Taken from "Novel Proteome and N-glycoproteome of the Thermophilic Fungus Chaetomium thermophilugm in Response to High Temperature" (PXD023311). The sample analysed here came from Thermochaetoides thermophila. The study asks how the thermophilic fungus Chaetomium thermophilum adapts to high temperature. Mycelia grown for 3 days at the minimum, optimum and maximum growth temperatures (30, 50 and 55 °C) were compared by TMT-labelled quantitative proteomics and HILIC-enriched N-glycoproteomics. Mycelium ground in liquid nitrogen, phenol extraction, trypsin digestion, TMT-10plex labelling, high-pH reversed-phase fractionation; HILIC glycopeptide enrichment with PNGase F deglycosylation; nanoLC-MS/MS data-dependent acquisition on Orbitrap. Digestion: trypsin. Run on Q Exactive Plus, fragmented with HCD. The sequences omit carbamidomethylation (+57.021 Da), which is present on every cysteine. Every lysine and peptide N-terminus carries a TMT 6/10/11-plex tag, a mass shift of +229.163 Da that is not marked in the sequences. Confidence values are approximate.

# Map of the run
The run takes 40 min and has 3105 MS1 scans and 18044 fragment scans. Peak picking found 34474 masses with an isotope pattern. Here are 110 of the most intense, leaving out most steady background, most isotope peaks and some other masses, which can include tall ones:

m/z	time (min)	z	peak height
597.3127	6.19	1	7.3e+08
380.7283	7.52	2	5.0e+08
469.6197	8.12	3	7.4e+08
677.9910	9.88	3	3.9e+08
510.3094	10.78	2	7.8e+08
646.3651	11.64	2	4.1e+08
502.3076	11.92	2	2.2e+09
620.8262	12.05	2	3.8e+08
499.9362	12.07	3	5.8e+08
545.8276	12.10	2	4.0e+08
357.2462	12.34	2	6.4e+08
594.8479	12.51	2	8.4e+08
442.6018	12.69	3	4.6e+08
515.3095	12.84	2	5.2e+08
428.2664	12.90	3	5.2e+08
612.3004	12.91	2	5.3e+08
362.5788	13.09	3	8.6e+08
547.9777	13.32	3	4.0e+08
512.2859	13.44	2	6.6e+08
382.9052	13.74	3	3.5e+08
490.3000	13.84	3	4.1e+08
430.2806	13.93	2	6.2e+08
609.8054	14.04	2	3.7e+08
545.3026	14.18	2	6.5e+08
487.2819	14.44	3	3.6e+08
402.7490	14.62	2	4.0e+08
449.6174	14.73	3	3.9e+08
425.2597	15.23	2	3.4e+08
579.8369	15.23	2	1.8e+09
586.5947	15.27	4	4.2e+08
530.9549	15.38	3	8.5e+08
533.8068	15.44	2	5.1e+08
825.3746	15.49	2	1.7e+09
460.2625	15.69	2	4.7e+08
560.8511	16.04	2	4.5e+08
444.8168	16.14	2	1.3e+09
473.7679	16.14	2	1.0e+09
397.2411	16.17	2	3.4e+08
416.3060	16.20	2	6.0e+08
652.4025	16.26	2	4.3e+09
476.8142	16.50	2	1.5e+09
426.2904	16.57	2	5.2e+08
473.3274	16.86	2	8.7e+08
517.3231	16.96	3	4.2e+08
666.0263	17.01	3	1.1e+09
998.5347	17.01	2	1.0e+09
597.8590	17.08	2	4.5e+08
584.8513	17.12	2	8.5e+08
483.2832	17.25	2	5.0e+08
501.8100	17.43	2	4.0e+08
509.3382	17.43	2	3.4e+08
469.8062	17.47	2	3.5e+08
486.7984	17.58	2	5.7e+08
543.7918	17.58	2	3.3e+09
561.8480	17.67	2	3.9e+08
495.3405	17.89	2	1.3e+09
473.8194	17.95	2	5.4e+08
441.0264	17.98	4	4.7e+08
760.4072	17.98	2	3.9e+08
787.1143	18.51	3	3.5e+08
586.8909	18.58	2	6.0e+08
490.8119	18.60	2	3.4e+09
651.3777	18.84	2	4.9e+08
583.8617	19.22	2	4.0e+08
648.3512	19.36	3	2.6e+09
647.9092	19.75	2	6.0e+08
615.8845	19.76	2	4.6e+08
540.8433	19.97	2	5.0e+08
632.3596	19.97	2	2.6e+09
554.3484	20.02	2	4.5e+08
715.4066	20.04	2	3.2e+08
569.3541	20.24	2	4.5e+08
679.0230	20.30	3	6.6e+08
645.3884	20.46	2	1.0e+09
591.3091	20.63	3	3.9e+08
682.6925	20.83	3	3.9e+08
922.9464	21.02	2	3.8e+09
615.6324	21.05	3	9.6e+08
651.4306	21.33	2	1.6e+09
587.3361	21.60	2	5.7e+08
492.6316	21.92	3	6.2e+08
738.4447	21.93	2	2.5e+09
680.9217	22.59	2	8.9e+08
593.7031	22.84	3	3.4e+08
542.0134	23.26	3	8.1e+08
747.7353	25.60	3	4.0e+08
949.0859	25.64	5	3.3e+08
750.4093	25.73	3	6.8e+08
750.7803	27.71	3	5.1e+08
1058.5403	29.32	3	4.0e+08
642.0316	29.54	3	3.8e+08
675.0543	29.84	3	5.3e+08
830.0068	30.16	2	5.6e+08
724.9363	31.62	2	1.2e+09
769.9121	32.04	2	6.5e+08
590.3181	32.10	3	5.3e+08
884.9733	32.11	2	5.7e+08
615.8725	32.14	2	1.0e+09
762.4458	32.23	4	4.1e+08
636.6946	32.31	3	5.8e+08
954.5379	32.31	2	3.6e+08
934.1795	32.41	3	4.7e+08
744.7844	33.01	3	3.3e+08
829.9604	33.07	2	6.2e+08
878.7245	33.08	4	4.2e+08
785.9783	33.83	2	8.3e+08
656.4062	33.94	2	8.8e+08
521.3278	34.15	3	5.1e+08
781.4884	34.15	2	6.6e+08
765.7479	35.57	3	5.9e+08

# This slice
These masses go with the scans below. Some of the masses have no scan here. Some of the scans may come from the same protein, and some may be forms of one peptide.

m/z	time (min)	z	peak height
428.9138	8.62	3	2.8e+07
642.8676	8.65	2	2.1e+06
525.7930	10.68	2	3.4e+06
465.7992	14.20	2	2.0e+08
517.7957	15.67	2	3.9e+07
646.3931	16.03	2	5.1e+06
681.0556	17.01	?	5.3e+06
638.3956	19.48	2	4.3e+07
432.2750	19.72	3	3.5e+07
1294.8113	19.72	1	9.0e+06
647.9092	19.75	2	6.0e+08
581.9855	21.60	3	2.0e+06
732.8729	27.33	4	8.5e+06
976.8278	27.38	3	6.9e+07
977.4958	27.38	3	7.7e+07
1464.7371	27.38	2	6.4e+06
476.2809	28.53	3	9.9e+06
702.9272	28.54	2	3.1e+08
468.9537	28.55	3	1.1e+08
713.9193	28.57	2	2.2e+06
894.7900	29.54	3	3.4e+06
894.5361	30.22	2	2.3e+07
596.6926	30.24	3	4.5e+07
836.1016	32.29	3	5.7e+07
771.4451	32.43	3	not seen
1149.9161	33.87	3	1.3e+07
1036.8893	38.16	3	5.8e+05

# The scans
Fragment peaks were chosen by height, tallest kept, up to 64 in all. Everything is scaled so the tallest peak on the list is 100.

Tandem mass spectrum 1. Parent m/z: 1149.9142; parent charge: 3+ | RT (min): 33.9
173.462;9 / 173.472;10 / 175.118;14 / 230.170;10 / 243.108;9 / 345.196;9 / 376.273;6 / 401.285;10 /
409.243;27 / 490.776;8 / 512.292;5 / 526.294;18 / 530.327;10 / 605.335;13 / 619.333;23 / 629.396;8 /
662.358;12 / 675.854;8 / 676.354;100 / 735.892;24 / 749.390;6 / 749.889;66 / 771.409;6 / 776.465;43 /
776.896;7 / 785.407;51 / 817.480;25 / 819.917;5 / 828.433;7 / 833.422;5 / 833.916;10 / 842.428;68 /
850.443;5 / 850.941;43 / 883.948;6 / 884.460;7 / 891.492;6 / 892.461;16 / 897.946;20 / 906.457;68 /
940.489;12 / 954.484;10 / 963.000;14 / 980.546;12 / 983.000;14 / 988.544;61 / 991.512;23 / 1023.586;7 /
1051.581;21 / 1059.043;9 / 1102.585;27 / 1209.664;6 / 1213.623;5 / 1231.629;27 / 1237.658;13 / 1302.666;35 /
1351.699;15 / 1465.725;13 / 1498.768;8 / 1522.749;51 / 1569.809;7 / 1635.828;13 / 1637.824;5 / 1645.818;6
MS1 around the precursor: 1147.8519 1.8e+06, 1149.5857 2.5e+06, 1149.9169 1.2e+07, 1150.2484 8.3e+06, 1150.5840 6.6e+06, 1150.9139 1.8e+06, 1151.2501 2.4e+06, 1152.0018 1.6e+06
Best hit: DKDYAWNFANQLGYAENPDFVELLR as its M+1 isotope - firm, 99%
Marked peaks: 175.118 [y1]; 230.170 [cleaved tag]; 243.108 [NQ internal]; 345.196 [b1]; 401.285 [y3]; 409.243 [b3 2+]; 490.776 [b4 2+]; 526.294 [b5 2+]; 530.327 [y4]; 619.333 [b6 2+]; 629.396 [y5]; 676.354 [b7 2+]; 749.889 [b8 2+]; 776.465 [y6]; 776.896 [b9-NH3 2+]; 785.407 [b9 2+]; 817.480 [b3]; 833.422 [b10-H2O 2+]; 833.916 [b10-NH3 2+]; 842.428 [b10 2+]; 891.492 [y7]; 897.946 [b11-NH3 2+]; 906.457 [b11 2+]; 954.484 [b12-NH3 2+]; 963.000 [b12 2+]; 980.546 [b4]; 983.000 [b13-NH3 2+]; 988.544 [y8]; 991.512 [b13 2+]; 1023.586 [a5]; 1051.581 [b5]; 1102.585 [y9]; 1209.664 [a6]; 1213.623 [y10-H2O]; 1231.629 [y10]; 1237.658 [b6]; 1302.666 [y11]; 1351.699 [b7]; 1465.725 [y12]; 1498.768 [b8]; 1522.749 [y13]; 1569.809 [b9]; 1635.828 [y14]

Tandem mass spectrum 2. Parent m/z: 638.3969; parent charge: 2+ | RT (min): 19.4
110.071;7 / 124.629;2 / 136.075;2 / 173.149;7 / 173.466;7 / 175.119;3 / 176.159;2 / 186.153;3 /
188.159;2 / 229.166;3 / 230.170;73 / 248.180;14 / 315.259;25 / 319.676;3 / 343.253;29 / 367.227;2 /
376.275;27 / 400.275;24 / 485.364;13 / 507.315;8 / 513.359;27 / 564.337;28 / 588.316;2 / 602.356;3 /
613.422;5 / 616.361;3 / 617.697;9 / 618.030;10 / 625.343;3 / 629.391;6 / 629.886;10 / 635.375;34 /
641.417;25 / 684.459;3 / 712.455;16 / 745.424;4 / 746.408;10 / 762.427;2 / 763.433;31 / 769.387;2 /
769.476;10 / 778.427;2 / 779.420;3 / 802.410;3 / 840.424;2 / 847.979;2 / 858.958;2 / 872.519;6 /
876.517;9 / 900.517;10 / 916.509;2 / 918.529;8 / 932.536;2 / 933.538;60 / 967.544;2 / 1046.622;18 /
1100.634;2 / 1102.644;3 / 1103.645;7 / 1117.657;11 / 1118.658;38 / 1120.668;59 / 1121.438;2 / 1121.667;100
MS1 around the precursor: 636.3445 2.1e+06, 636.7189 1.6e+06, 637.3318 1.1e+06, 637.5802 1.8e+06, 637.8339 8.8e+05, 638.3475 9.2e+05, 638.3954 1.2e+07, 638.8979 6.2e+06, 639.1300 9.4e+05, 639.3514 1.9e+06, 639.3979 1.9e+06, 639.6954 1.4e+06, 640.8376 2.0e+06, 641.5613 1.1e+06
Best hit: IGIQAGMK - firm, 99%
Marked peaks: 230.170 [cleaved tag]; 315.259 [a1]; 343.253 [b1]; 376.275 [y1]; 400.275 [b2]; 485.364 [a3]; 507.315 [y2]; 513.359 [b3]; 564.337 [y3]; 613.422 [a4]; 629.391 [parent-H2O 2+]; 629.886 [parent-NH3 2+]; 635.375 [y4]; 641.417 [b4]; 684.459 [a5]; 712.455 [b5]; 746.408 [y5-NH3]; 763.433 [y5]; 769.476 [b6]; 872.519 [a7]; 876.517 [y6]; 900.517 [b7]; 916.509 [y7-NH3]; 933.538 [y7]

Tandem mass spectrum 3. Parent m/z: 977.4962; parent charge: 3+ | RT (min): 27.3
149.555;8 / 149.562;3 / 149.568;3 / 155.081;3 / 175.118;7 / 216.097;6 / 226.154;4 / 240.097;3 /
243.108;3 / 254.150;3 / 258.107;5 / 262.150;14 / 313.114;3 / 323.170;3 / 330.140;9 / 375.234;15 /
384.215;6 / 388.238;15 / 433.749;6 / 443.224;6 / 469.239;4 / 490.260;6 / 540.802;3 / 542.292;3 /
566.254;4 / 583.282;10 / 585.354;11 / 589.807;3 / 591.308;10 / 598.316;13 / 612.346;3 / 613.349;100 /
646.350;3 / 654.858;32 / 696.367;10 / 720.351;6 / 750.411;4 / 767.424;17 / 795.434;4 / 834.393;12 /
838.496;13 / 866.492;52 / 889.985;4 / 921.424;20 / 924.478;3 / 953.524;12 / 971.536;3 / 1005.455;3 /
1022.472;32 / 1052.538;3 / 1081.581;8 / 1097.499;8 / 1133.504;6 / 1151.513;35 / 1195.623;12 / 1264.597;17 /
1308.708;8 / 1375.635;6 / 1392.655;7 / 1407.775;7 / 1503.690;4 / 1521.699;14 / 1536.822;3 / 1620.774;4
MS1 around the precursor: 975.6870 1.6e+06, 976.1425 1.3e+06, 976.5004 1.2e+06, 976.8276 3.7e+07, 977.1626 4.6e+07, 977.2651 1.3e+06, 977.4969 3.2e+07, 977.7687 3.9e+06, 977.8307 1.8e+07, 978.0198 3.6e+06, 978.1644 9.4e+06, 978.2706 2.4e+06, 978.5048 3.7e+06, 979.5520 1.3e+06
Best hit: GTPQPGVSQNLVEQLETSNETDISR as its M+2 isotope - firm, 99%
Marked peaks: 155.081 [PG internal]; 175.118 [y1]; 216.097 [SQ internal]; 240.097 [EQ-H2O internal]; 243.108 [QN internal]; 254.150 [PGV internal]; 258.107 [EQ internal]; 262.150 [y2]; 323.170 [PQP internal]; 330.140 [SQN internal]; 375.234 [y3]; 388.238 [b2]; 443.224 [SQNL internal]; 469.239 [PGVSQ internal]; 490.260 [y4]; 583.282 [PGVSQN internal]; 585.354 [a4]; 591.308 [y5]; 613.349 [b4]; 720.351 [y6]; 767.424 [b6]; 834.393 [y7]; 838.496 [a7]; 866.492 [b7]; 921.424 [y8]; 953.524 [b8]; 1022.472 [y9]; 1081.581 [b9]; 1133.504 [y10-H2O]; 1151.513 [y10]; 1195.623 [b10]; 1264.597 [y11]; 1308.708 [b11]; 1375.635 [y12-NH3]; 1392.655 [y12]; 1407.775 [b12]; 1503.690 [y13-H2O]; 1521.699 [y13]; 1536.822 [b13]; 1620.774 [y14]

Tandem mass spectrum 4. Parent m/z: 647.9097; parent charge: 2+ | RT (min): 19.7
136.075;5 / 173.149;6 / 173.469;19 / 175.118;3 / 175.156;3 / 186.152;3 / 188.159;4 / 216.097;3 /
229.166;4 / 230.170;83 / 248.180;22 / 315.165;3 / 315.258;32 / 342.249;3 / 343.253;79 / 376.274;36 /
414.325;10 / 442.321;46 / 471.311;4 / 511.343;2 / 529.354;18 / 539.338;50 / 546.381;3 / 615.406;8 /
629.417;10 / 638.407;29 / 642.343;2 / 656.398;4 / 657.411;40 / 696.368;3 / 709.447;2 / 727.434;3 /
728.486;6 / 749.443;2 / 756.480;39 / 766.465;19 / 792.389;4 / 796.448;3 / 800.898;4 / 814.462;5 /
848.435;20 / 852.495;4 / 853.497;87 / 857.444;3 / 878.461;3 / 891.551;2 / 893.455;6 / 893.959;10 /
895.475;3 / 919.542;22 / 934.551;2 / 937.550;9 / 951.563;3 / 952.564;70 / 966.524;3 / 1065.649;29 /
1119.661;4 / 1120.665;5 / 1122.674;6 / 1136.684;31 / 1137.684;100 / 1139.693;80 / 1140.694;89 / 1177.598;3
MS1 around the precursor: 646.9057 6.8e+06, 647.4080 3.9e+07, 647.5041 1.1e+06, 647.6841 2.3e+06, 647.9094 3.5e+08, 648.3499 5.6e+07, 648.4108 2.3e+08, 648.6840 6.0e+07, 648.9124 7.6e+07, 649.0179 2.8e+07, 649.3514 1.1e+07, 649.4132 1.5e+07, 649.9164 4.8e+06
Best hit: LVSQVYK - firm, 99%
Marked peaks: 136.075 [immonium Y]; 216.097 [SQ internal]; 230.170 [cleaved tag]; 315.165 [VSQ internal]; 315.258 [a1]; 343.253 [b1]; 376.274 [y1]; 414.325 [a2]; 442.321 [b2]; 511.343 [b3-H2O]; 529.354 [b3]; 539.338 [y2]; 629.417 [a4]; 638.407 [y3]; 657.411 [b4]; 728.486 [a5]; 749.443 [y4-NH3]; 756.480 [b5]; 766.465 [y4]; 853.497 [y5]; 891.551 [a6]; 919.542 [b6]; 934.551 [y6-H2O]; 952.564 [y6]

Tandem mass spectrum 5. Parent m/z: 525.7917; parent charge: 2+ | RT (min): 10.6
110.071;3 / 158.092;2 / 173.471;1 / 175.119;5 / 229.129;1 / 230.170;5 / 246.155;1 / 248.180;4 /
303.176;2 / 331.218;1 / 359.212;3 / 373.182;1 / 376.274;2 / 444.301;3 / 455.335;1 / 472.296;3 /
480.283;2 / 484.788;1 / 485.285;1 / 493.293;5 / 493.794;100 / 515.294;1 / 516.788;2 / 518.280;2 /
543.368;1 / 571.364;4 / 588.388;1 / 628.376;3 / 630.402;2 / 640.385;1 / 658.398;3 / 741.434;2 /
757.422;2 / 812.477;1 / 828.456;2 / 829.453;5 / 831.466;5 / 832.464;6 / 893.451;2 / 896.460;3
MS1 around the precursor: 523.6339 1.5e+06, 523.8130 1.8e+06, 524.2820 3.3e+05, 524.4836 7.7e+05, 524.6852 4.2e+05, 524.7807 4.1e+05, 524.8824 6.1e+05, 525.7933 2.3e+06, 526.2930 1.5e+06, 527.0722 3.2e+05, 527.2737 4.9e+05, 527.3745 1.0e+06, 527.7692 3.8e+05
Best hit: EIVSM(ox)AR - firm, 99%
Marked peaks: 158.092 [y1-NH3]; 175.119 [y1]; 229.129 [y2-NH3]; 230.170 [cleaved tag]; 246.155 [y2]; 331.218 [a1]; 359.212 [b1]; 444.301 [a2]; 472.296 [b2]; 493.794 [parent-CH4SO 2+]; 515.294 [y5-CH4SO]; 516.788 [parent-H2O 2+]; 543.368 [a3]; 571.364 [b3]; 628.376 [y6-CH4SO]; 630.402 [a4]; 640.385 [b4-H2O]; 658.398 [b4]; 741.434 [b5-CH4SO]

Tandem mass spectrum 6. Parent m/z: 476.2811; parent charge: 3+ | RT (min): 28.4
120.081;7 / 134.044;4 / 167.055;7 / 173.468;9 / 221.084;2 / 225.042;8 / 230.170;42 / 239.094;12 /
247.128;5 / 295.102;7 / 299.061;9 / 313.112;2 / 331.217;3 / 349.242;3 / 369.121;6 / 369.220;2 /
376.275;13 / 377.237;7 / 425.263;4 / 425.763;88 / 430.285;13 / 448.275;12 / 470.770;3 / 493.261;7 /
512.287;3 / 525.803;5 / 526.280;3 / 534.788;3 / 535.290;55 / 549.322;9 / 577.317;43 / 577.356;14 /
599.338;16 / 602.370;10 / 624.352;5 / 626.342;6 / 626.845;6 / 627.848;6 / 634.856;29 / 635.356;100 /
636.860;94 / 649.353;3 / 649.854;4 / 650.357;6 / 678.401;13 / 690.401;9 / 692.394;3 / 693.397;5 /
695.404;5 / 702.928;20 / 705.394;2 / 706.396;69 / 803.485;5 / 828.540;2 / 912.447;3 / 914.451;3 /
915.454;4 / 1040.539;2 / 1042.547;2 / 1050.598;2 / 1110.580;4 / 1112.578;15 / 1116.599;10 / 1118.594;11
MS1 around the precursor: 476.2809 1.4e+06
Best hit: FAELLPEK with a sodium ion in place of a proton (+21.982 Da); the site is not settled - good, 90%
Marked peaks: 120.081 [immonium F]; 230.170 [cleaved tag]; 349.242 [a1]; 369.220 [y4 2+]; 376.275 [y1]; 377.237 [b1]; 425.763 [y5 2+]; 448.275 [b2]; 525.803 [y7 2+]; 549.322 [a3]; 577.317 [b3]; 624.352 [y3]; 690.401 [b4]; 803.485 [b5]; 1050.598 [y7]

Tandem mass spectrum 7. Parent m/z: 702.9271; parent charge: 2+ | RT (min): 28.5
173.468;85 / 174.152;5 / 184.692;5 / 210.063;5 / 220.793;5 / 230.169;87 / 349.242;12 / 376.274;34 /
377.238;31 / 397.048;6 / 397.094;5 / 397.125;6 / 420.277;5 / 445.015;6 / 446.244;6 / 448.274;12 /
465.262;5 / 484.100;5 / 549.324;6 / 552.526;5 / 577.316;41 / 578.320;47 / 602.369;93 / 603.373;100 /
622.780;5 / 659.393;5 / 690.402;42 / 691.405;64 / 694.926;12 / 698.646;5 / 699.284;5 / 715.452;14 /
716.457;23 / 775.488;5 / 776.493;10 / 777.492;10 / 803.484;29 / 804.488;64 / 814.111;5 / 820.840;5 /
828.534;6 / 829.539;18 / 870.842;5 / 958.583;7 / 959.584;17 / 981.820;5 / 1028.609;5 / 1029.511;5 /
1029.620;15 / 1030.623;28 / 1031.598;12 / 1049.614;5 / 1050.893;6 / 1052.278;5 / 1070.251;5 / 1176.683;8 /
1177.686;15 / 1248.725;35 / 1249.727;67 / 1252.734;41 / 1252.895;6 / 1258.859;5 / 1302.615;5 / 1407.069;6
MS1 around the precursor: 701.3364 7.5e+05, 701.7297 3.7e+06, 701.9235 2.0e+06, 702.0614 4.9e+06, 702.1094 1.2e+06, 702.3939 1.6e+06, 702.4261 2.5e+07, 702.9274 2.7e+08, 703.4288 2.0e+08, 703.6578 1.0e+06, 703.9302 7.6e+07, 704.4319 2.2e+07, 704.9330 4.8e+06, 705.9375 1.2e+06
Compared with scan 6, this peptide measures about 21.98 Da lighter. Recurring here: scan 6's b1, b2, b3, b4, b5 and y1. Shifted by that mass: scan 6's y3 to 602.369, y7 to 1028.609.
Best hit: FAELLPEK - firm, 99%
Marked peaks: 230.169 [cleaved tag]; 349.242 [a1]; 376.274 [y1]; 377.238 [b1]; 420.277 [a2]; 448.274 [b2]; 549.324 [a3]; 577.316 [b3]; 602.369 [y3]; 690.402 [b4]; 715.452 [y4]; 775.488 [a5]; 803.484 [b5]; 828.534 [y5]; 1028.609 [y7]

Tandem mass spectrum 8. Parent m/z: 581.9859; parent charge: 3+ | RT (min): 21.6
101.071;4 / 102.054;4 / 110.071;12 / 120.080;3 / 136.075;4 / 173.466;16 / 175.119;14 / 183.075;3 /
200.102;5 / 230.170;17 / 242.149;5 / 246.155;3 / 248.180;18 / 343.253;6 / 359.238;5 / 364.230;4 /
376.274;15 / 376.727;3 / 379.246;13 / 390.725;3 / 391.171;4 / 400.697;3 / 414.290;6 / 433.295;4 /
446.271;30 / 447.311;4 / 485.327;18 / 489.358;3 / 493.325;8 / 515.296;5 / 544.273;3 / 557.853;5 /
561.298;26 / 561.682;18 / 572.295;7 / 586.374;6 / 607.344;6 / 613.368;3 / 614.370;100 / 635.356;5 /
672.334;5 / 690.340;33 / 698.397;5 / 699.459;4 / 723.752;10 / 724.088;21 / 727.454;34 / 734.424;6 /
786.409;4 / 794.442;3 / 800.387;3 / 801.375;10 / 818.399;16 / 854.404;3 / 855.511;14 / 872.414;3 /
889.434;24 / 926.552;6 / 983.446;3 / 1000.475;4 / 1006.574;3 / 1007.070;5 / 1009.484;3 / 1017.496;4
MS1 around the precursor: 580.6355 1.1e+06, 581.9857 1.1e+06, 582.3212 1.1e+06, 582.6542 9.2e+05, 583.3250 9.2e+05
Best hit: LAAELQAQEN(deam)SLAR - firm, 99%
Marked peaks: 101.071 [immonium Q]; 102.054 [immonium E]; 175.119 [y1]; 200.102 [QA internal]; 230.170 [cleaved tag]; 242.149 [LQ internal]; 246.155 [y2]; 343.253 [b1]; 359.238 [y3]; 400.697 [y7-H2O 2+]; 414.290 [b2]; 446.271 [y4]; 485.327 [b3]; 544.273 [y5-NH3]; 561.298 [y5]; 586.374 [a4]; 614.370 [b4]; 672.334 [y6-H2O]; 690.340 [y6]; 699.459 [a5]; 727.454 [b5]; 800.387 [y7-H2O]; 801.375 [y7-NH3]; 818.399 [y7]; 855.511 [b6]; 872.414 [y8-NH3]; 889.434 [y8]; 926.552 [b7]; 1000.475 [y9-NH3]; 1017.496 [y9]

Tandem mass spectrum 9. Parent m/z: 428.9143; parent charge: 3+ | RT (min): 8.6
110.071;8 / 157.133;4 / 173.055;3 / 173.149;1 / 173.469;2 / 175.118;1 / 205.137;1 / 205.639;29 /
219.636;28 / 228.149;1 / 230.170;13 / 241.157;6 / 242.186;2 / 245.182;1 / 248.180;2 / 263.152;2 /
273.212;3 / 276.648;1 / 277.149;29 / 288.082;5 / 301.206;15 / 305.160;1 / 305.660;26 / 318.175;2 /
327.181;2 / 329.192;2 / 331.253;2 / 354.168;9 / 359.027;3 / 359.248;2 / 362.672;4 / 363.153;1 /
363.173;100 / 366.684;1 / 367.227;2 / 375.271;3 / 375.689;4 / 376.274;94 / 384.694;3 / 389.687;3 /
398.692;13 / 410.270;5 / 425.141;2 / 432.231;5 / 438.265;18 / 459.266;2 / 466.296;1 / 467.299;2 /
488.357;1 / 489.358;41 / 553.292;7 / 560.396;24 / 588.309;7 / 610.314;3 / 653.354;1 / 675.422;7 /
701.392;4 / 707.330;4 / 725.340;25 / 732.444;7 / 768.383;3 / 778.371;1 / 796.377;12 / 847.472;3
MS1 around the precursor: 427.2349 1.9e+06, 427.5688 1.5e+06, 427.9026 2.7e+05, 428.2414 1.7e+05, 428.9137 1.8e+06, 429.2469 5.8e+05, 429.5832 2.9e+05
Best hit: AHDGDAIK - firm, 99%
Marked peaks: 110.071 [immonium H]; 173.055 [DG internal]; 219.636 [b2 2+]; 230.170 [cleaved tag]; 245.182 [y2 2+]; 273.212 [a1]; 277.149 [b3 2+]; 288.082 [DGD internal]; 301.206 [b1]; 305.660 [b4 2+]; 354.168 [b5-H2O 2+]; 359.248 [y1-NH3]; 363.173 [b5 2+]; 376.274 [y1]; 389.687 [b6-H2O 2+]; 398.692 [b6 2+]; 410.270 [a2]; 425.141 [HDGD internal]; 438.265 [b2]; 489.358 [y2]; 553.292 [b3]; 560.396 [y3]; 610.314 [b4]; 675.422 [y4]; 707.330 [b5-H2O]; 725.340 [b5]; 732.444 [y5]; 768.383 [a6]; 778.371 [b6-H2O]; 796.377 [b6]; 847.472 [y6]

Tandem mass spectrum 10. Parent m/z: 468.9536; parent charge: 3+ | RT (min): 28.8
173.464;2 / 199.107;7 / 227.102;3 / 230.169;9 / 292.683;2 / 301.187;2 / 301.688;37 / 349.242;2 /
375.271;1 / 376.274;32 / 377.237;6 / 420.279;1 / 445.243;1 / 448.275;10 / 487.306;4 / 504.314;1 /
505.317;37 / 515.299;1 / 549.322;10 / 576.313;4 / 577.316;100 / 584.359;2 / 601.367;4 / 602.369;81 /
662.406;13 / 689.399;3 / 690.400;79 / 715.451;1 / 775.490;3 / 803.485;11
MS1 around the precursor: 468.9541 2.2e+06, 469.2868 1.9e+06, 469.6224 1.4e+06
The same neutral mass as scan 7, at another charge and at about the same time. Shared peaks include scan 7's b1, b2, b3, b4, b5, y1, y3 and y4.
Best hit: FAELLPEK - firm, 99%
Marked peaks: 199.107 [PE-CO internal]; 227.102 [PE internal]; 230.169 [cleaved tag]; 292.683 [y3-H2O 2+]; 301.688 [y3 2+]; 349.242 [a1]; 376.274 [y1]; 377.237 [b1]; 420.279 [a2]; 448.275 [b2]; 487.306 [y2-H2O]; 505.317 [y2]; 549.322 [a3]; 577.316 [b3]; 584.359 [y3-H2O]; 602.369 [y3]; 662.406 [a4]; 690.400 [b4]; 715.451 [y4]; 775.490 [a5]; 803.485 [b5]

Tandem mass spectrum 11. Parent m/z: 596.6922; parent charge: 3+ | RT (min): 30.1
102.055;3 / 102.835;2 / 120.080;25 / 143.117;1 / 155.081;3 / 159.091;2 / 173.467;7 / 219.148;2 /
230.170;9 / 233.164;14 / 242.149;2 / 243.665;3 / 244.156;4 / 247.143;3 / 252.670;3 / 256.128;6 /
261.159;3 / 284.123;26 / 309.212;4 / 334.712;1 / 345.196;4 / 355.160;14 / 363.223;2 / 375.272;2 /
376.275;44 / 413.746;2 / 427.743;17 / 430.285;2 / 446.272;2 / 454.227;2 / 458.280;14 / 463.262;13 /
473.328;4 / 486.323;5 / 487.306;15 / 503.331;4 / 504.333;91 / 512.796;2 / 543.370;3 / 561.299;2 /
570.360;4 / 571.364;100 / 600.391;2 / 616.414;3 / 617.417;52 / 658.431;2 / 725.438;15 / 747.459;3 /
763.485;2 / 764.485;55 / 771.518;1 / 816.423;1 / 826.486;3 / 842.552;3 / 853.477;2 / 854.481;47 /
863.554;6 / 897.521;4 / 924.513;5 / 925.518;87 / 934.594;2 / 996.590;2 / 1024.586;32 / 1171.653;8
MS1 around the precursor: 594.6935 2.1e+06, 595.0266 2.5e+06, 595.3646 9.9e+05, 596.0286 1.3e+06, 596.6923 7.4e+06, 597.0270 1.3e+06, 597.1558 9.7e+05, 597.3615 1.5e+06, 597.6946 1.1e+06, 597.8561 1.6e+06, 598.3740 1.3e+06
Best hit: DILPGEAVFIQK - firm, 99%
Marked peaks: 102.055 [immonium E]; 120.080 [immonium F]; 155.081 [PG internal]; 219.148 [VF-CO internal]; 230.170 [cleaved tag]; 233.164 [FI-CO internal]; 242.149 [IQ internal]; 244.156 [y2-NH3 2+]; 247.143 [VF internal]; 252.670 [y2 2+]; 261.159 [FI internal]; 284.123 [PGE internal]; 309.212 [y3 2+]; 345.196 [b1]; 355.160 [PGEA internal]; 376.275 [y1]; 430.285 [a2]; 454.227 [PGEAV internal]; 458.280 [b2]; 486.323 [y2-H2O]; 487.306 [y2-NH3]; 504.333 [y2]; 543.370 [a3]; 571.364 [b3]; 600.391 [y3-NH3]; 617.417 [y3]; 725.438 [b5]; 747.459 [y4-NH3]; 764.485 [y4]; 826.486 [a6]; 854.481 [b6]; 863.554 [y5]; 897.521 [a7]; 925.518 [b7]; 934.594 [y6]; 996.590 [a8]; 1024.586 [b8]; 1171.653 [b9]

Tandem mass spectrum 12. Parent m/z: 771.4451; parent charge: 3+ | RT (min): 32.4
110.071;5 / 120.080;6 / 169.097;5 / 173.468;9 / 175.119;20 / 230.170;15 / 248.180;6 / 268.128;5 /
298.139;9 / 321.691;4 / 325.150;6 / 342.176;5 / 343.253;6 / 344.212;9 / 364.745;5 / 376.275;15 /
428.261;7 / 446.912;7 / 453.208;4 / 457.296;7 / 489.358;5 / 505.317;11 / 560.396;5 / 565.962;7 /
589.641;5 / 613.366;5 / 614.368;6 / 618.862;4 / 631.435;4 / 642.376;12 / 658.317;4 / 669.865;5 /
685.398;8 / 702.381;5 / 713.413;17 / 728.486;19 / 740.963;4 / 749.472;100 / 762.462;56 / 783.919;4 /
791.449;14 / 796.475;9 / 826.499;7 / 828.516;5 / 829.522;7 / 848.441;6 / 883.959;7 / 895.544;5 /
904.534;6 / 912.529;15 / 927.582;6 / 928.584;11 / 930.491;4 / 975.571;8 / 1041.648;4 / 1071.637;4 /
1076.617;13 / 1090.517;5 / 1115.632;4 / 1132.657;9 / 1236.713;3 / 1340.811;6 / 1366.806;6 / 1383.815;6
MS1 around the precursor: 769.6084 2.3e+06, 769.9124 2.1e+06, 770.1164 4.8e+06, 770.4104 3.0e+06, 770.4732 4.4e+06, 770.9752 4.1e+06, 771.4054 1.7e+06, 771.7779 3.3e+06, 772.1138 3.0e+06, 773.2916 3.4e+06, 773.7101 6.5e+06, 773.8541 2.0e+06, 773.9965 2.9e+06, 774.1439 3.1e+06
Best hit: IYGIDLATPAELIAHEK - firm, 99%
Marked peaks: 110.071 [immonium H]; 230.170 [cleaved tag]; 298.139 [PAE internal]; 321.691 [y3 2+]; 343.253 [b1]; 376.275 [y1]; 505.317 [y2]; 618.862 [y9 2+]; 642.376 [y3]; 713.413 [y4]; 791.449 [b5]; 826.499 [y5]; 904.534 [b6]; 975.571 [b7]; 1076.617 [b8]; 1236.713 [y9]

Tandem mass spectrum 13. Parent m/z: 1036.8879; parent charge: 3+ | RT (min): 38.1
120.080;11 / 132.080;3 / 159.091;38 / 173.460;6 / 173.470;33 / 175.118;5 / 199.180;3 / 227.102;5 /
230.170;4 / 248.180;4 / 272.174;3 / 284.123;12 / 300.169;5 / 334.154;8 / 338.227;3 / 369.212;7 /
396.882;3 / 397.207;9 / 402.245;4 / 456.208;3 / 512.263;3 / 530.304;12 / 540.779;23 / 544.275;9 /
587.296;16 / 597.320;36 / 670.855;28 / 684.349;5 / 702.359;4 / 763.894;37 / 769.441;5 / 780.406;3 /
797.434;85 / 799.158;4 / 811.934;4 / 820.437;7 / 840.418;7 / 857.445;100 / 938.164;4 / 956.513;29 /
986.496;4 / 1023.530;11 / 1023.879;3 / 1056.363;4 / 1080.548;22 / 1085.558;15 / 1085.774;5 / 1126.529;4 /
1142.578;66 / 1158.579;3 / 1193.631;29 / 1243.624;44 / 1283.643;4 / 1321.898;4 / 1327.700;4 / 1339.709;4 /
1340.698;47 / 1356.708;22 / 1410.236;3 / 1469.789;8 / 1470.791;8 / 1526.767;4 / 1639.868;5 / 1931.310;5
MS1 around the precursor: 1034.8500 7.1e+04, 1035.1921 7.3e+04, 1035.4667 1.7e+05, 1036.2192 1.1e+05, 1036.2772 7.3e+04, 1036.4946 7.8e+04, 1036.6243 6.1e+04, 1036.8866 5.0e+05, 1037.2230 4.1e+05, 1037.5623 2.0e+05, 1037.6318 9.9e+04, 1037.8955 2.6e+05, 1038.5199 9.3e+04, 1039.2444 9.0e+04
Best hit: GGNEPLPEGLFWLLLTGEVPTEQQVR - firm, 99%
Marked peaks: 120.080 [immonium F]; 159.091 [immonium W]; 175.118 [y1]; 227.102 [EP internal]; 230.170 [cleaved tag]; 272.174 [WL-CO internal]; 284.123 [PEG internal]; 300.169 [WL internal]; 334.154 [FW internal]; 397.207 [LPEG internal]; 402.245 [y3]; 456.208 [PTEQ internal]; 530.304 [y4]; 544.275 [PEGLF internal]; 587.296 [b4]; 684.349 [b5]; 769.441 [a6]; 780.406 [b6-NH3]; 797.434 [b6]; 840.418 [y7-NH3]; 857.445 [y7]; 956.513 [y8]; 1023.530 [b8]; 1080.548 [b9]; 1085.558 [y9]; 1142.578 [y10]; 1193.631 [b10]; 1243.624 [y11]; 1340.698 [b11]; 1356.708 [y12]; 1469.789 [y13]; 1470.791 [y13 M+1]; 1526.767 [b12]; 1639.868 [b13]

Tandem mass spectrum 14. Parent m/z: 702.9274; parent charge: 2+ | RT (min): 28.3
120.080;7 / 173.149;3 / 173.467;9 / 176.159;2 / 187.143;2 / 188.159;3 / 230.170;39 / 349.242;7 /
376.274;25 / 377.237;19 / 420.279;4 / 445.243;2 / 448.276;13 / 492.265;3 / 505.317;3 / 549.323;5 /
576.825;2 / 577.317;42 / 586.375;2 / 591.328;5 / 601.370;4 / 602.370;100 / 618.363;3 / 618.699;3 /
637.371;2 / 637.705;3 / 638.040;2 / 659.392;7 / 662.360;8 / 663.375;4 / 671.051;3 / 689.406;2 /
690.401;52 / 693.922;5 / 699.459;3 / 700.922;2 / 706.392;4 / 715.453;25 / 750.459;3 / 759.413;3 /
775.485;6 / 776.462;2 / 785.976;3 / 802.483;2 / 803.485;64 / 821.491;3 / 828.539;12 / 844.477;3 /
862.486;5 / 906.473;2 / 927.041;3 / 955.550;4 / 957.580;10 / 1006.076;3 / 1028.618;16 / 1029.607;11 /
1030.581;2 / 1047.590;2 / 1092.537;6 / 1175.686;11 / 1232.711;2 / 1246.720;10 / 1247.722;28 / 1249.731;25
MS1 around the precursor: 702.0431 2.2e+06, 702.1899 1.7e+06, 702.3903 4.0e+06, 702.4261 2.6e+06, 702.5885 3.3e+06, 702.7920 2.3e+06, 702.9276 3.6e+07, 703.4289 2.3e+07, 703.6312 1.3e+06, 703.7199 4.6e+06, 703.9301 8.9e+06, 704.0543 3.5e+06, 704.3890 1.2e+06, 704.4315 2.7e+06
Same precursor as scan 7 and at about the same time. Shared peaks include that scan's b3, b4, b5, y1, y3, y4, y5 and y7.
Best hit: FAELLPEK - firm, 99%
Marked peaks: 120.080 [immonium F]; 230.170 [cleaved tag]; 349.242 [a1]; 376.274 [y1]; 377.237 [b1]; 420.279 [a2]; 448.276 [b2]; 505.317 [y2]; 549.323 [a3]; 577.317 [b3]; 602.370 [y3]; 690.401 [b4]; 693.922 [parent-H2O 2+]; 715.453 [y4]; 775.485 [a5]; 803.485 [b5]; 828.539 [y5]; 957.580 [y6]; 1028.618 [y7]

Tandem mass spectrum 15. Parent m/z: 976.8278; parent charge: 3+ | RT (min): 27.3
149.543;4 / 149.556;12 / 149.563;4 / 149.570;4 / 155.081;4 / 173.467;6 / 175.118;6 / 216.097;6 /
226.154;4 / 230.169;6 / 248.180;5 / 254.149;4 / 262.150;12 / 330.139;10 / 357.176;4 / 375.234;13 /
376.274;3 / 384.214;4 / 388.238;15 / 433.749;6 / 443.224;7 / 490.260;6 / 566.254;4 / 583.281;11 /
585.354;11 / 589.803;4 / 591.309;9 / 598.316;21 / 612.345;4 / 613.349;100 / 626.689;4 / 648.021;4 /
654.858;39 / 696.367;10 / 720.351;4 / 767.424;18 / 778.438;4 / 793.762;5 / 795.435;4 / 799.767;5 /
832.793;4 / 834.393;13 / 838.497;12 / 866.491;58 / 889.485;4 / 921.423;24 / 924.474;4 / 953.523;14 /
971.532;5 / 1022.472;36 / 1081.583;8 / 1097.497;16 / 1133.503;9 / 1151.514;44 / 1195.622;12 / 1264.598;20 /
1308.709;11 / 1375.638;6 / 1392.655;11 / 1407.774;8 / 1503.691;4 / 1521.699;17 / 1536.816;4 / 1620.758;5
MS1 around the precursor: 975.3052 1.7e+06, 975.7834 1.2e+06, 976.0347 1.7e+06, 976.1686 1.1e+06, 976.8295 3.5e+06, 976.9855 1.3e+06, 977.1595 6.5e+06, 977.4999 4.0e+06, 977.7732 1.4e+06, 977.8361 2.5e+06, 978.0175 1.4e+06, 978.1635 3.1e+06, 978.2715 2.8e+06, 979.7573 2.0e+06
Best hit: GTPQPGVSQNLVEQLETSNETDISR - firm, 99%
Marked peaks: 155.081 [PG internal]; 175.118 [y1]; 216.097 [SQ internal]; 230.169 [cleaved tag]; 254.149 [PGV internal]; 262.150 [y2]; 330.139 [SQN internal]; 357.176 [VEQ internal]; 375.234 [y3]; 388.238 [b2]; 443.224 [SQNL internal]; 490.260 [y4]; 583.281 [PGVSQN internal]; 585.354 [a4]; 591.309 [y5]; 613.349 [b4]; 720.351 [y6]; 767.424 [b6]; 834.393 [y7]; 838.497 [a7]; 866.491 [b7]; 921.423 [y8]; 953.523 [b8]; 1022.472 [y9]; 1081.583 [b9]; 1133.503 [y10-H2O]; 1151.514 [y10]; 1195.622 [b10]; 1264.598 [y11]; 1308.709 [b11]; 1375.638 [y12-NH3]; 1392.655 [y12]; 1407.774 [b12]; 1503.691 [y13-H2O]; 1521.699 [y13]; 1536.816 [b13]; 1620.758 [y14]

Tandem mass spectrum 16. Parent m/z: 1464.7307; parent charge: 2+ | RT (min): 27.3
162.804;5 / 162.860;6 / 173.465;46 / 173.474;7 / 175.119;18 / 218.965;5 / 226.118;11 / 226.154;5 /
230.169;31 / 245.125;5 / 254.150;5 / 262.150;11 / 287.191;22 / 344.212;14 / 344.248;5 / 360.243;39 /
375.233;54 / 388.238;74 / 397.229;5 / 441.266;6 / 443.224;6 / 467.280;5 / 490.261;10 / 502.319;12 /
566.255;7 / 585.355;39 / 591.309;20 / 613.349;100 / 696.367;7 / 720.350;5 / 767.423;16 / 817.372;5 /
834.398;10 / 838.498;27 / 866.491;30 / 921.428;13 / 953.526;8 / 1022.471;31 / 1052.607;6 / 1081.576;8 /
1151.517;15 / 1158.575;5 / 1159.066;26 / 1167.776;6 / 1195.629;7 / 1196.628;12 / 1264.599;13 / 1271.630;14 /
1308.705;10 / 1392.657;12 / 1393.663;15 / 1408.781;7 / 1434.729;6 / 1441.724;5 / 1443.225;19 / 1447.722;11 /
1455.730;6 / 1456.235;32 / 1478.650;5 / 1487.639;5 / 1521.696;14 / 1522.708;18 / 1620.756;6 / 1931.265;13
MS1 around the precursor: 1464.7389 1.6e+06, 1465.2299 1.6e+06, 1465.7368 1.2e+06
Same neutral mass as scan 15, at another charge and at about the same time. Shared peaks include scan 15's y7, y8, y9, y10, y11, y12, y13 and y14.
Best hit: GTPQPGVSQNLVEQLETSNETDISR - firm, 99%
Marked peaks: 175.119 [y1]; 226.118 [PQ internal]; 230.169 [cleaved tag]; 245.125 [y2-NH3]; 254.150 [PGV internal]; 262.150 [y2]; 287.191 [b1]; 360.243 [a2]; 375.233 [y3]; 388.238 [b2]; 443.224 [SQNL internal]; 467.280 [b3-H2O]; 490.261 [y4]; 585.355 [a4]; 591.309 [y5]; 613.349 [b4]; 720.350 [y6]; 767.423 [b6]; 817.372 [y7-NH3]; 834.398 [y7]; 838.498 [a7]; 866.491 [b7]; 921.428 [y8]; 953.526 [b8]; 1022.471 [y9]; 1081.576 [b9]; 1151.517 [y10]; 1158.575 [y21 2+]; 1195.629 [b10]; 1264.599 [y11]; 1308.705 [b11]; 1392.657 [y12]; 1393.663 [y12 M+1]; 1455.730 [parent-H2O 2+]; 1456.235 [parent-NH3 2+]; 1521.696 [y13]; 1522.708 [y13 M+1]; 1620.756 [y14]

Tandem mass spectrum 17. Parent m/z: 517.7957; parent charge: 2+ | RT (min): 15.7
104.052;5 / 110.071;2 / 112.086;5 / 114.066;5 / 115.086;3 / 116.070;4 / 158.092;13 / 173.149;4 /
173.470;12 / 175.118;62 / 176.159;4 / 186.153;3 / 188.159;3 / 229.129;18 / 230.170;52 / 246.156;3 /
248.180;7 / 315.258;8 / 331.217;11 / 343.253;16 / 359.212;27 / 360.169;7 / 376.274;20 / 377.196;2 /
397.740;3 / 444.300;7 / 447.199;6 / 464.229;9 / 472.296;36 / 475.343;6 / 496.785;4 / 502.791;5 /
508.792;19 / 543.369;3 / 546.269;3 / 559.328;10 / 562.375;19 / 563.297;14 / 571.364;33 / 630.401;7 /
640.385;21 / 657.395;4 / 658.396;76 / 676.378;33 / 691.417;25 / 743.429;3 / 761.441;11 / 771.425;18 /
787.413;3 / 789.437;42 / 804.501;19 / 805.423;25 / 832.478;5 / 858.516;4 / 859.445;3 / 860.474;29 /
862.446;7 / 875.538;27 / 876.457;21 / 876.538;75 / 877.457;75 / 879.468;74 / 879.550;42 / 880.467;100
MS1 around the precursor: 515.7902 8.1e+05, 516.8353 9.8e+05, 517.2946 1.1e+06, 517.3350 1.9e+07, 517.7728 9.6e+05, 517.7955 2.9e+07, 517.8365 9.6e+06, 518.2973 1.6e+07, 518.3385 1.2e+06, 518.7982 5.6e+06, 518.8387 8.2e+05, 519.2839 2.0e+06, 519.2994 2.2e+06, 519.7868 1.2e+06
Relative to scan 5, the neutral mass is about 15.99 Da lighter. Recurring here: that scan's b1, b2, b3, b4, y1 and y2.
Best hit: EIVSMAR - firm, 99%
Marked peaks: 104.052 [immonium M]; 112.086 [immonium R-NH3]; 158.092 [y1-NH3]; 175.118 [y1]; 229.129 [y2-NH3]; 230.170 [cleaved tag]; 246.156 [y2]; 331.217 [a1]; 359.212 [b1]; 360.169 [y3-NH3]; 377.196 [y3]; 444.300 [a2]; 447.199 [y4-NH3]; 464.229 [y4]; 472.296 [b2]; 508.792 [parent-H2O 2+]; 543.369 [a3]; 546.269 [y5-NH3]; 563.297 [y5]; 571.364 [b3]; 630.401 [a4]; 640.385 [b4-H2O]; 658.396 [b4]; 676.378 [y6]; 761.441 [a5]; 771.425 [b5-H2O]; 789.437 [b5]; 832.478 [a6]; 860.474 [b6]

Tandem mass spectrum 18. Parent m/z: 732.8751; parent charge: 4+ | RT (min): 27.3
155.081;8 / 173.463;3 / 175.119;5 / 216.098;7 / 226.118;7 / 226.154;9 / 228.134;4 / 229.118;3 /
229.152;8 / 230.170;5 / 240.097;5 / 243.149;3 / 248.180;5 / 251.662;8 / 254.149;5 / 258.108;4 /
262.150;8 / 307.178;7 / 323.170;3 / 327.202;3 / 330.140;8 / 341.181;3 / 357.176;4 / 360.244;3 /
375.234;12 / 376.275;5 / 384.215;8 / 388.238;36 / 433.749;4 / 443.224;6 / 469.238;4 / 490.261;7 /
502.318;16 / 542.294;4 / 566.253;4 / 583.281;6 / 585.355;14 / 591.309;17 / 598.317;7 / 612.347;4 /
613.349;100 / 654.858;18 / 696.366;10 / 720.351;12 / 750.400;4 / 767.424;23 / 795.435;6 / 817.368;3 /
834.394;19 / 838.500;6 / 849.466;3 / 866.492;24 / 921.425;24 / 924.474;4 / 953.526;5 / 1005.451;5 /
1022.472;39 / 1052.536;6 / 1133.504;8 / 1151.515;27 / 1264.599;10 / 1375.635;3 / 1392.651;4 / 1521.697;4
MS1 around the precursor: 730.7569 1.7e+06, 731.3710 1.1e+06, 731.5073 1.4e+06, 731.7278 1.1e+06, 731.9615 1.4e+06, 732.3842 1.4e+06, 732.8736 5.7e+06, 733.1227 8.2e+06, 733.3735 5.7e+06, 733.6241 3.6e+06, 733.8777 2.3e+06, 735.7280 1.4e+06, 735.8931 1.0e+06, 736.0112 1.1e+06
Same neutral mass as scan 15, at another charge and at about the same time. Shared peaks include scan 15's y6, y7, y8, y9, y10, y11, y12 and y13.
Best hit: GTPQPGVSQNLVEQLETSNETDISR - firm, 99%
Marked peaks: 155.081 [PG internal]; 175.119 [y1]; 216.098 [SQ internal]; 226.118 [PQ internal]; 228.134 [NL internal]; 229.118 [VE internal]; 230.170 [cleaved tag]; 240.097 [EQ-H2O internal]; 254.149 [PGV internal]; 258.108 [EQ internal]; 262.150 [y2]; 323.170 [PQP internal]; 327.202 [NLV internal]; 330.140 [SQN internal]; 341.181 [PGVS internal]; 357.176 [VEQ internal]; 360.244 [a2]; 375.234 [y3]; 388.238 [b2]; 443.224 [SQNL internal]; 469.238 [PGVSQ internal]; 490.261 [y4]; 583.281 [PGVSQN internal]; 585.355 [a4]; 591.309 [y5]; 613.349 [b4]; 720.351 [y6]; 750.400 [b6-NH3]; 767.424 [b6]; 817.368 [y7-NH3]; 834.394 [y7]; 838.500 [a7]; 849.466 [b7-NH3]; 866.492 [b7]; 921.425 [y8]; 953.526 [b8]; 1005.451 [y9-NH3]; 1022.472 [y9]; 1133.504 [y10-H2O]; 1151.515 [y10]; 1264.599 [y11]; 1375.635 [y12-NH3]; 1392.651 [y12]; 1521.697 [y13]

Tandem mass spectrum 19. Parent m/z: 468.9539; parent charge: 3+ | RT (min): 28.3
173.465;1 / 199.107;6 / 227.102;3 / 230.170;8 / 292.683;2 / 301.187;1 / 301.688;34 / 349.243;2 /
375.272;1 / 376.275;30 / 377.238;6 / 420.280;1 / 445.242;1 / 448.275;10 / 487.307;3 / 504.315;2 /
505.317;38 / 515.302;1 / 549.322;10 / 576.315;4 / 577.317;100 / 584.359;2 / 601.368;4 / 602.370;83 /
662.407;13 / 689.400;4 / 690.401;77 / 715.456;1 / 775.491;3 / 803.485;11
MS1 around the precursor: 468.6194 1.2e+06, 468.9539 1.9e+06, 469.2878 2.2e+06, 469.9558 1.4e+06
Same neutral mass as scan 7, in a different charge state and at about the same time. Shared peaks include that scan's b1, b2, b3, b4, b5, y1, y3 and y4.
Best hit: FAELLPEK - firm, 99%
Marked peaks: 199.107 [PE-CO internal]; 227.102 [PE internal]; 230.170 [cleaved tag]; 292.683 [y3-H2O 2+]; 301.688 [y3 2+]; 349.243 [a1]; 376.275 [y1]; 377.238 [b1]; 420.280 [a2]; 448.275 [b2]; 487.307 [y2-H2O]; 505.317 [y2]; 549.322 [a3]; 577.317 [b3]; 584.359 [y3-H2O]; 602.370 [y3]; 662.407 [a4]; 690.401 [b4]; 715.456 [y4]; 775.491 [a5]; 803.485 [b5]

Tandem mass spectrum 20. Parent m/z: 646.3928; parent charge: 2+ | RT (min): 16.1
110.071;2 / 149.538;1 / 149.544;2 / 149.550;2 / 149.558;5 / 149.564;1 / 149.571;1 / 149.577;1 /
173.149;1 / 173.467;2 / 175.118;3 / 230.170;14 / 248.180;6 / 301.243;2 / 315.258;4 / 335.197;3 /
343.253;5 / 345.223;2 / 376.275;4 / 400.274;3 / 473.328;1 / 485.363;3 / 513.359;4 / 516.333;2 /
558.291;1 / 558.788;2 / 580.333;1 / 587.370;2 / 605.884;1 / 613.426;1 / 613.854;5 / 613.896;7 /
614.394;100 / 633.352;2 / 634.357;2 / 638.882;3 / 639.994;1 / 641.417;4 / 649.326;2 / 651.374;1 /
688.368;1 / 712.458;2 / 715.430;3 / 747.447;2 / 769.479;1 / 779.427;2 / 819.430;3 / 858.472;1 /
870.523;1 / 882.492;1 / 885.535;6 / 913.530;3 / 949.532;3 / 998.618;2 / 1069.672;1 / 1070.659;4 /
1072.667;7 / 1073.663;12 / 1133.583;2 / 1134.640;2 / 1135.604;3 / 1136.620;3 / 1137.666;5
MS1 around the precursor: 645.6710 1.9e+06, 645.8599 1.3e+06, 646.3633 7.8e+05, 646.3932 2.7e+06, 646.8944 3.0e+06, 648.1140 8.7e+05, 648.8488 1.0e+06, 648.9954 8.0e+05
Compared with scan 2, this peptide measures about 15.99 Da heavier. Recurring here: scan 2's b1, b2, b3, b4, b5, b6 and y1. Moved by the same mass: scan 2's y3 to 580.333, y4 to 651.374, y5 to 779.427, y7 to 949.532.
Best hit: IGIQAGM(ox)K - good, 90%
Marked peaks: 230.170 [cleaved tag]; 315.258 [a1]; 343.253 [b1]; 376.275 [y1]; 400.274 [b2]; 485.363 [a3]; 513.359 [b3]; 516.333 [y3-CH4SO]; 580.333 [y3]; 587.370 [y4-CH4SO]; 613.426 [a4]; 614.394 [parent-CH4SO 2+]; 641.417 [b4]; 651.374 [y4]; 712.458 [b5]; 715.430 [y5-CH4SO]; 769.479 [b6]; 779.427 [y5]; 885.535 [y7-CH4SO]; 949.532 [y7]

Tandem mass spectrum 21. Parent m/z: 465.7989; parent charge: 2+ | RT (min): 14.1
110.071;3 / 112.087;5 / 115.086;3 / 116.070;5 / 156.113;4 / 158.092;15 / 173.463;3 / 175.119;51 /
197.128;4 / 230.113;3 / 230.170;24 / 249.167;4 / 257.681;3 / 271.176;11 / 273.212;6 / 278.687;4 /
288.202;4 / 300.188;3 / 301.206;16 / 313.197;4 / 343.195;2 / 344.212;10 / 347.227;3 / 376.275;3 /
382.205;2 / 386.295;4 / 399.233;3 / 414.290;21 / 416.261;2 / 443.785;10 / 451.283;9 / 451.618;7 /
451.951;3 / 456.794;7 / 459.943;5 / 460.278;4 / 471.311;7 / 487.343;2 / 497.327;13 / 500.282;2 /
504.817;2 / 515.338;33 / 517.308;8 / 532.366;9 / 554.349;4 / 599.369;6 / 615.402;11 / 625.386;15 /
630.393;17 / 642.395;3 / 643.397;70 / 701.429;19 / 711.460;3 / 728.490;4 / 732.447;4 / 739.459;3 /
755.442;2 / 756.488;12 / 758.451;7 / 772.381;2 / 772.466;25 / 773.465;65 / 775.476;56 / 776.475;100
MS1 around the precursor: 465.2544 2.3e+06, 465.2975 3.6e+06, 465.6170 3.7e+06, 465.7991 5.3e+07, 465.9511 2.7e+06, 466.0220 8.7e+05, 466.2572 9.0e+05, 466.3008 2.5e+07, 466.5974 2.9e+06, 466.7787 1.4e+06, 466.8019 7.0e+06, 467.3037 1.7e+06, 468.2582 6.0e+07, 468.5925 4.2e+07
Best hit: unknown

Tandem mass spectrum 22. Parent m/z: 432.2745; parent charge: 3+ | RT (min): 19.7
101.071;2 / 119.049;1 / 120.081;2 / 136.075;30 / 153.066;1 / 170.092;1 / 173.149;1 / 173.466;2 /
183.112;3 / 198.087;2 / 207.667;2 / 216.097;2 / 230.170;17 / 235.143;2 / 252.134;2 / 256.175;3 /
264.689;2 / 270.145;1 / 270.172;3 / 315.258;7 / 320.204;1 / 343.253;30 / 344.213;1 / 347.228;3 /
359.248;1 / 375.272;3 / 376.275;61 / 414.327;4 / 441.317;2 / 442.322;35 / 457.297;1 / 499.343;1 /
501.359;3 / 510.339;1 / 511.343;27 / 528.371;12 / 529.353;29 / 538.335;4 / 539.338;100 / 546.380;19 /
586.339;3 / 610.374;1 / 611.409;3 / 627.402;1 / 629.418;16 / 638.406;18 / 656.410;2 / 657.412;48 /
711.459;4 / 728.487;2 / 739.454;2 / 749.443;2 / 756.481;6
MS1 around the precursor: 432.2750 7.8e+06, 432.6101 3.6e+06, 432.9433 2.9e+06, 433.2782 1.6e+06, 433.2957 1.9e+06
Same neutral mass as scan 4, at another charge and at about the same time. Shared peaks include scan 4's b1, b2, b3, b4, b5, y1, y2 and y3.
Best hit: LVSQVYK - firm, 99%
Marked peaks: 101.071 [immonium Q]; 136.075 [immonium Y]; 198.087 [SQ-H2O internal]; 216.097 [SQ internal]; 230.170 [cleaved tag]; 270.172 [y2 2+]; 315.258 [a1]; 343.253 [b1]; 359.248 [y1-NH3]; 376.275 [y1]; 414.327 [a2]; 442.322 [b2]; 501.359 [a3]; 511.343 [b3-H2O]; 529.353 [b3]; 539.338 [y2]; 629.418 [a4]; 638.406 [y3]; 657.412 [b4]; 728.487 [a5]; 739.454 [b5-NH3]; 749.443 [y4-NH3]; 756.481 [b5]

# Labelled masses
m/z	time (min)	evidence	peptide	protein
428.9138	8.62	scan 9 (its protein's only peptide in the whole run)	AHDGDAIK	Nascent polypeptide-associated complex subunit alpha-like UBA domain-containing protein (G0SCY6) (rests on one peptide)
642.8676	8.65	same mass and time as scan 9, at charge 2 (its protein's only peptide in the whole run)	AHDGDAIK	Nascent polypeptide-associated complex subunit alpha-like UBA domain-containing protein (G0SCY6) (rests on one peptide)
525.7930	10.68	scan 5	EIVSM(ox)AR	Amidophosphoribosyltransferase (G0SE51)
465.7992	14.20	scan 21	not assigned	-
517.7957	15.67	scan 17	EIVSMAR	Amidophosphoribosyltransferase (G0SE51)
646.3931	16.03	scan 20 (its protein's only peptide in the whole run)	IGIQAGM(ox)K	Sterol 24-C-methyltransferase (G0RYD9) (rests on one peptide)
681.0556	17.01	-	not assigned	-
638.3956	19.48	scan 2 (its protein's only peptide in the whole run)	IGIQAGMK	Sterol 24-C-methyltransferase (G0RYD9) (rests on one peptide)
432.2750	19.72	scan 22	LVSQVYK	Citrate synthase (G0S029)
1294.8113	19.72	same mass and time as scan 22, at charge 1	LVSQVYK	Citrate synthase (G0S029)
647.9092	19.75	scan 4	LVSQVYK	Citrate synthase (G0S029)
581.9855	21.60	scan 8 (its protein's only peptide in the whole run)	LAAELQAQEN(deam)SLAR	DM2 domain-containing protein (G0RXT4) (rests on one peptide)
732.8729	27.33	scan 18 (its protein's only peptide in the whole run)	GTPQPGVSQNLVEQLETSNETDISR	MICOS complex subunit mic19 (G0S140) (rests on one peptide)
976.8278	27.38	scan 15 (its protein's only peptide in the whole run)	GTPQPGVSQNLVEQLETSNETDISR	MICOS complex subunit mic19 (G0S140) (rests on one peptide)
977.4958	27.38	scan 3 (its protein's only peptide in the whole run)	GTPQPGVSQNLVEQLETSNETDISR as its M+2 isotope	MICOS complex subunit mic19 (G0S140) (rests on one peptide)
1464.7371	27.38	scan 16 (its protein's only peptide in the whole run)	GTPQPGVSQNLVEQLETSNETDISR	MICOS complex subunit mic19 (G0S140) (rests on one peptide)
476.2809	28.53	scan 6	FAELLPEK + a sodium ion in place of a proton (+21.982 Da) (site open)	Citrate synthase (G0S029)
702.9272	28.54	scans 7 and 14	FAELLPEK	Citrate synthase (G0S029)
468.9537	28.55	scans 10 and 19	FAELLPEK	Citrate synthase (G0S029)
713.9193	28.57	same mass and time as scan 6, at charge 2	FAELLPEK + a sodium ion in place of a proton (+21.982 Da) (site open)	Citrate synthase (G0S029)
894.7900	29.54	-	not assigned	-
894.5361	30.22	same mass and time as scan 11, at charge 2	DILPGEAVFIQK	Amidophosphoribosyltransferase (G0SE51)
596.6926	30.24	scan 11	DILPGEAVFIQK	Amidophosphoribosyltransferase (G0SE51)
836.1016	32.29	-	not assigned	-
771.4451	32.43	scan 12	IYGIDLATPAELIAHEK	Amidophosphoribosyltransferase (G0SE51)
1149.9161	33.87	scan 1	DKDYAWNFANQLGYAENPDFVELLR as its M+1 isotope	Citrate synthase (G0S029)
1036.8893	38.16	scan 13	GGNEPLPEGLFWLLLTGEVPTEQQVR	Citrate synthase (G0S029)

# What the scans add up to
- Scans 1, 4, 6, 7, 10, 13, 14, 19 and 22: 4 peptides of Citrate synthase (CTHT_0008530, G0S029, Chaetomium thermophilum). These scans cover residues 46-53, 119-144, 241-265 and 385-391 of its 473 residues.
- Scans 5, 11, 12 and 17: 3 peptides of Amidophosphoribosyltransferase (CTHT_0062440, G0SE51, Chaetomium thermophilum). These scans cover residues 231-242, 388-394 and 415-431 of its 576 residues.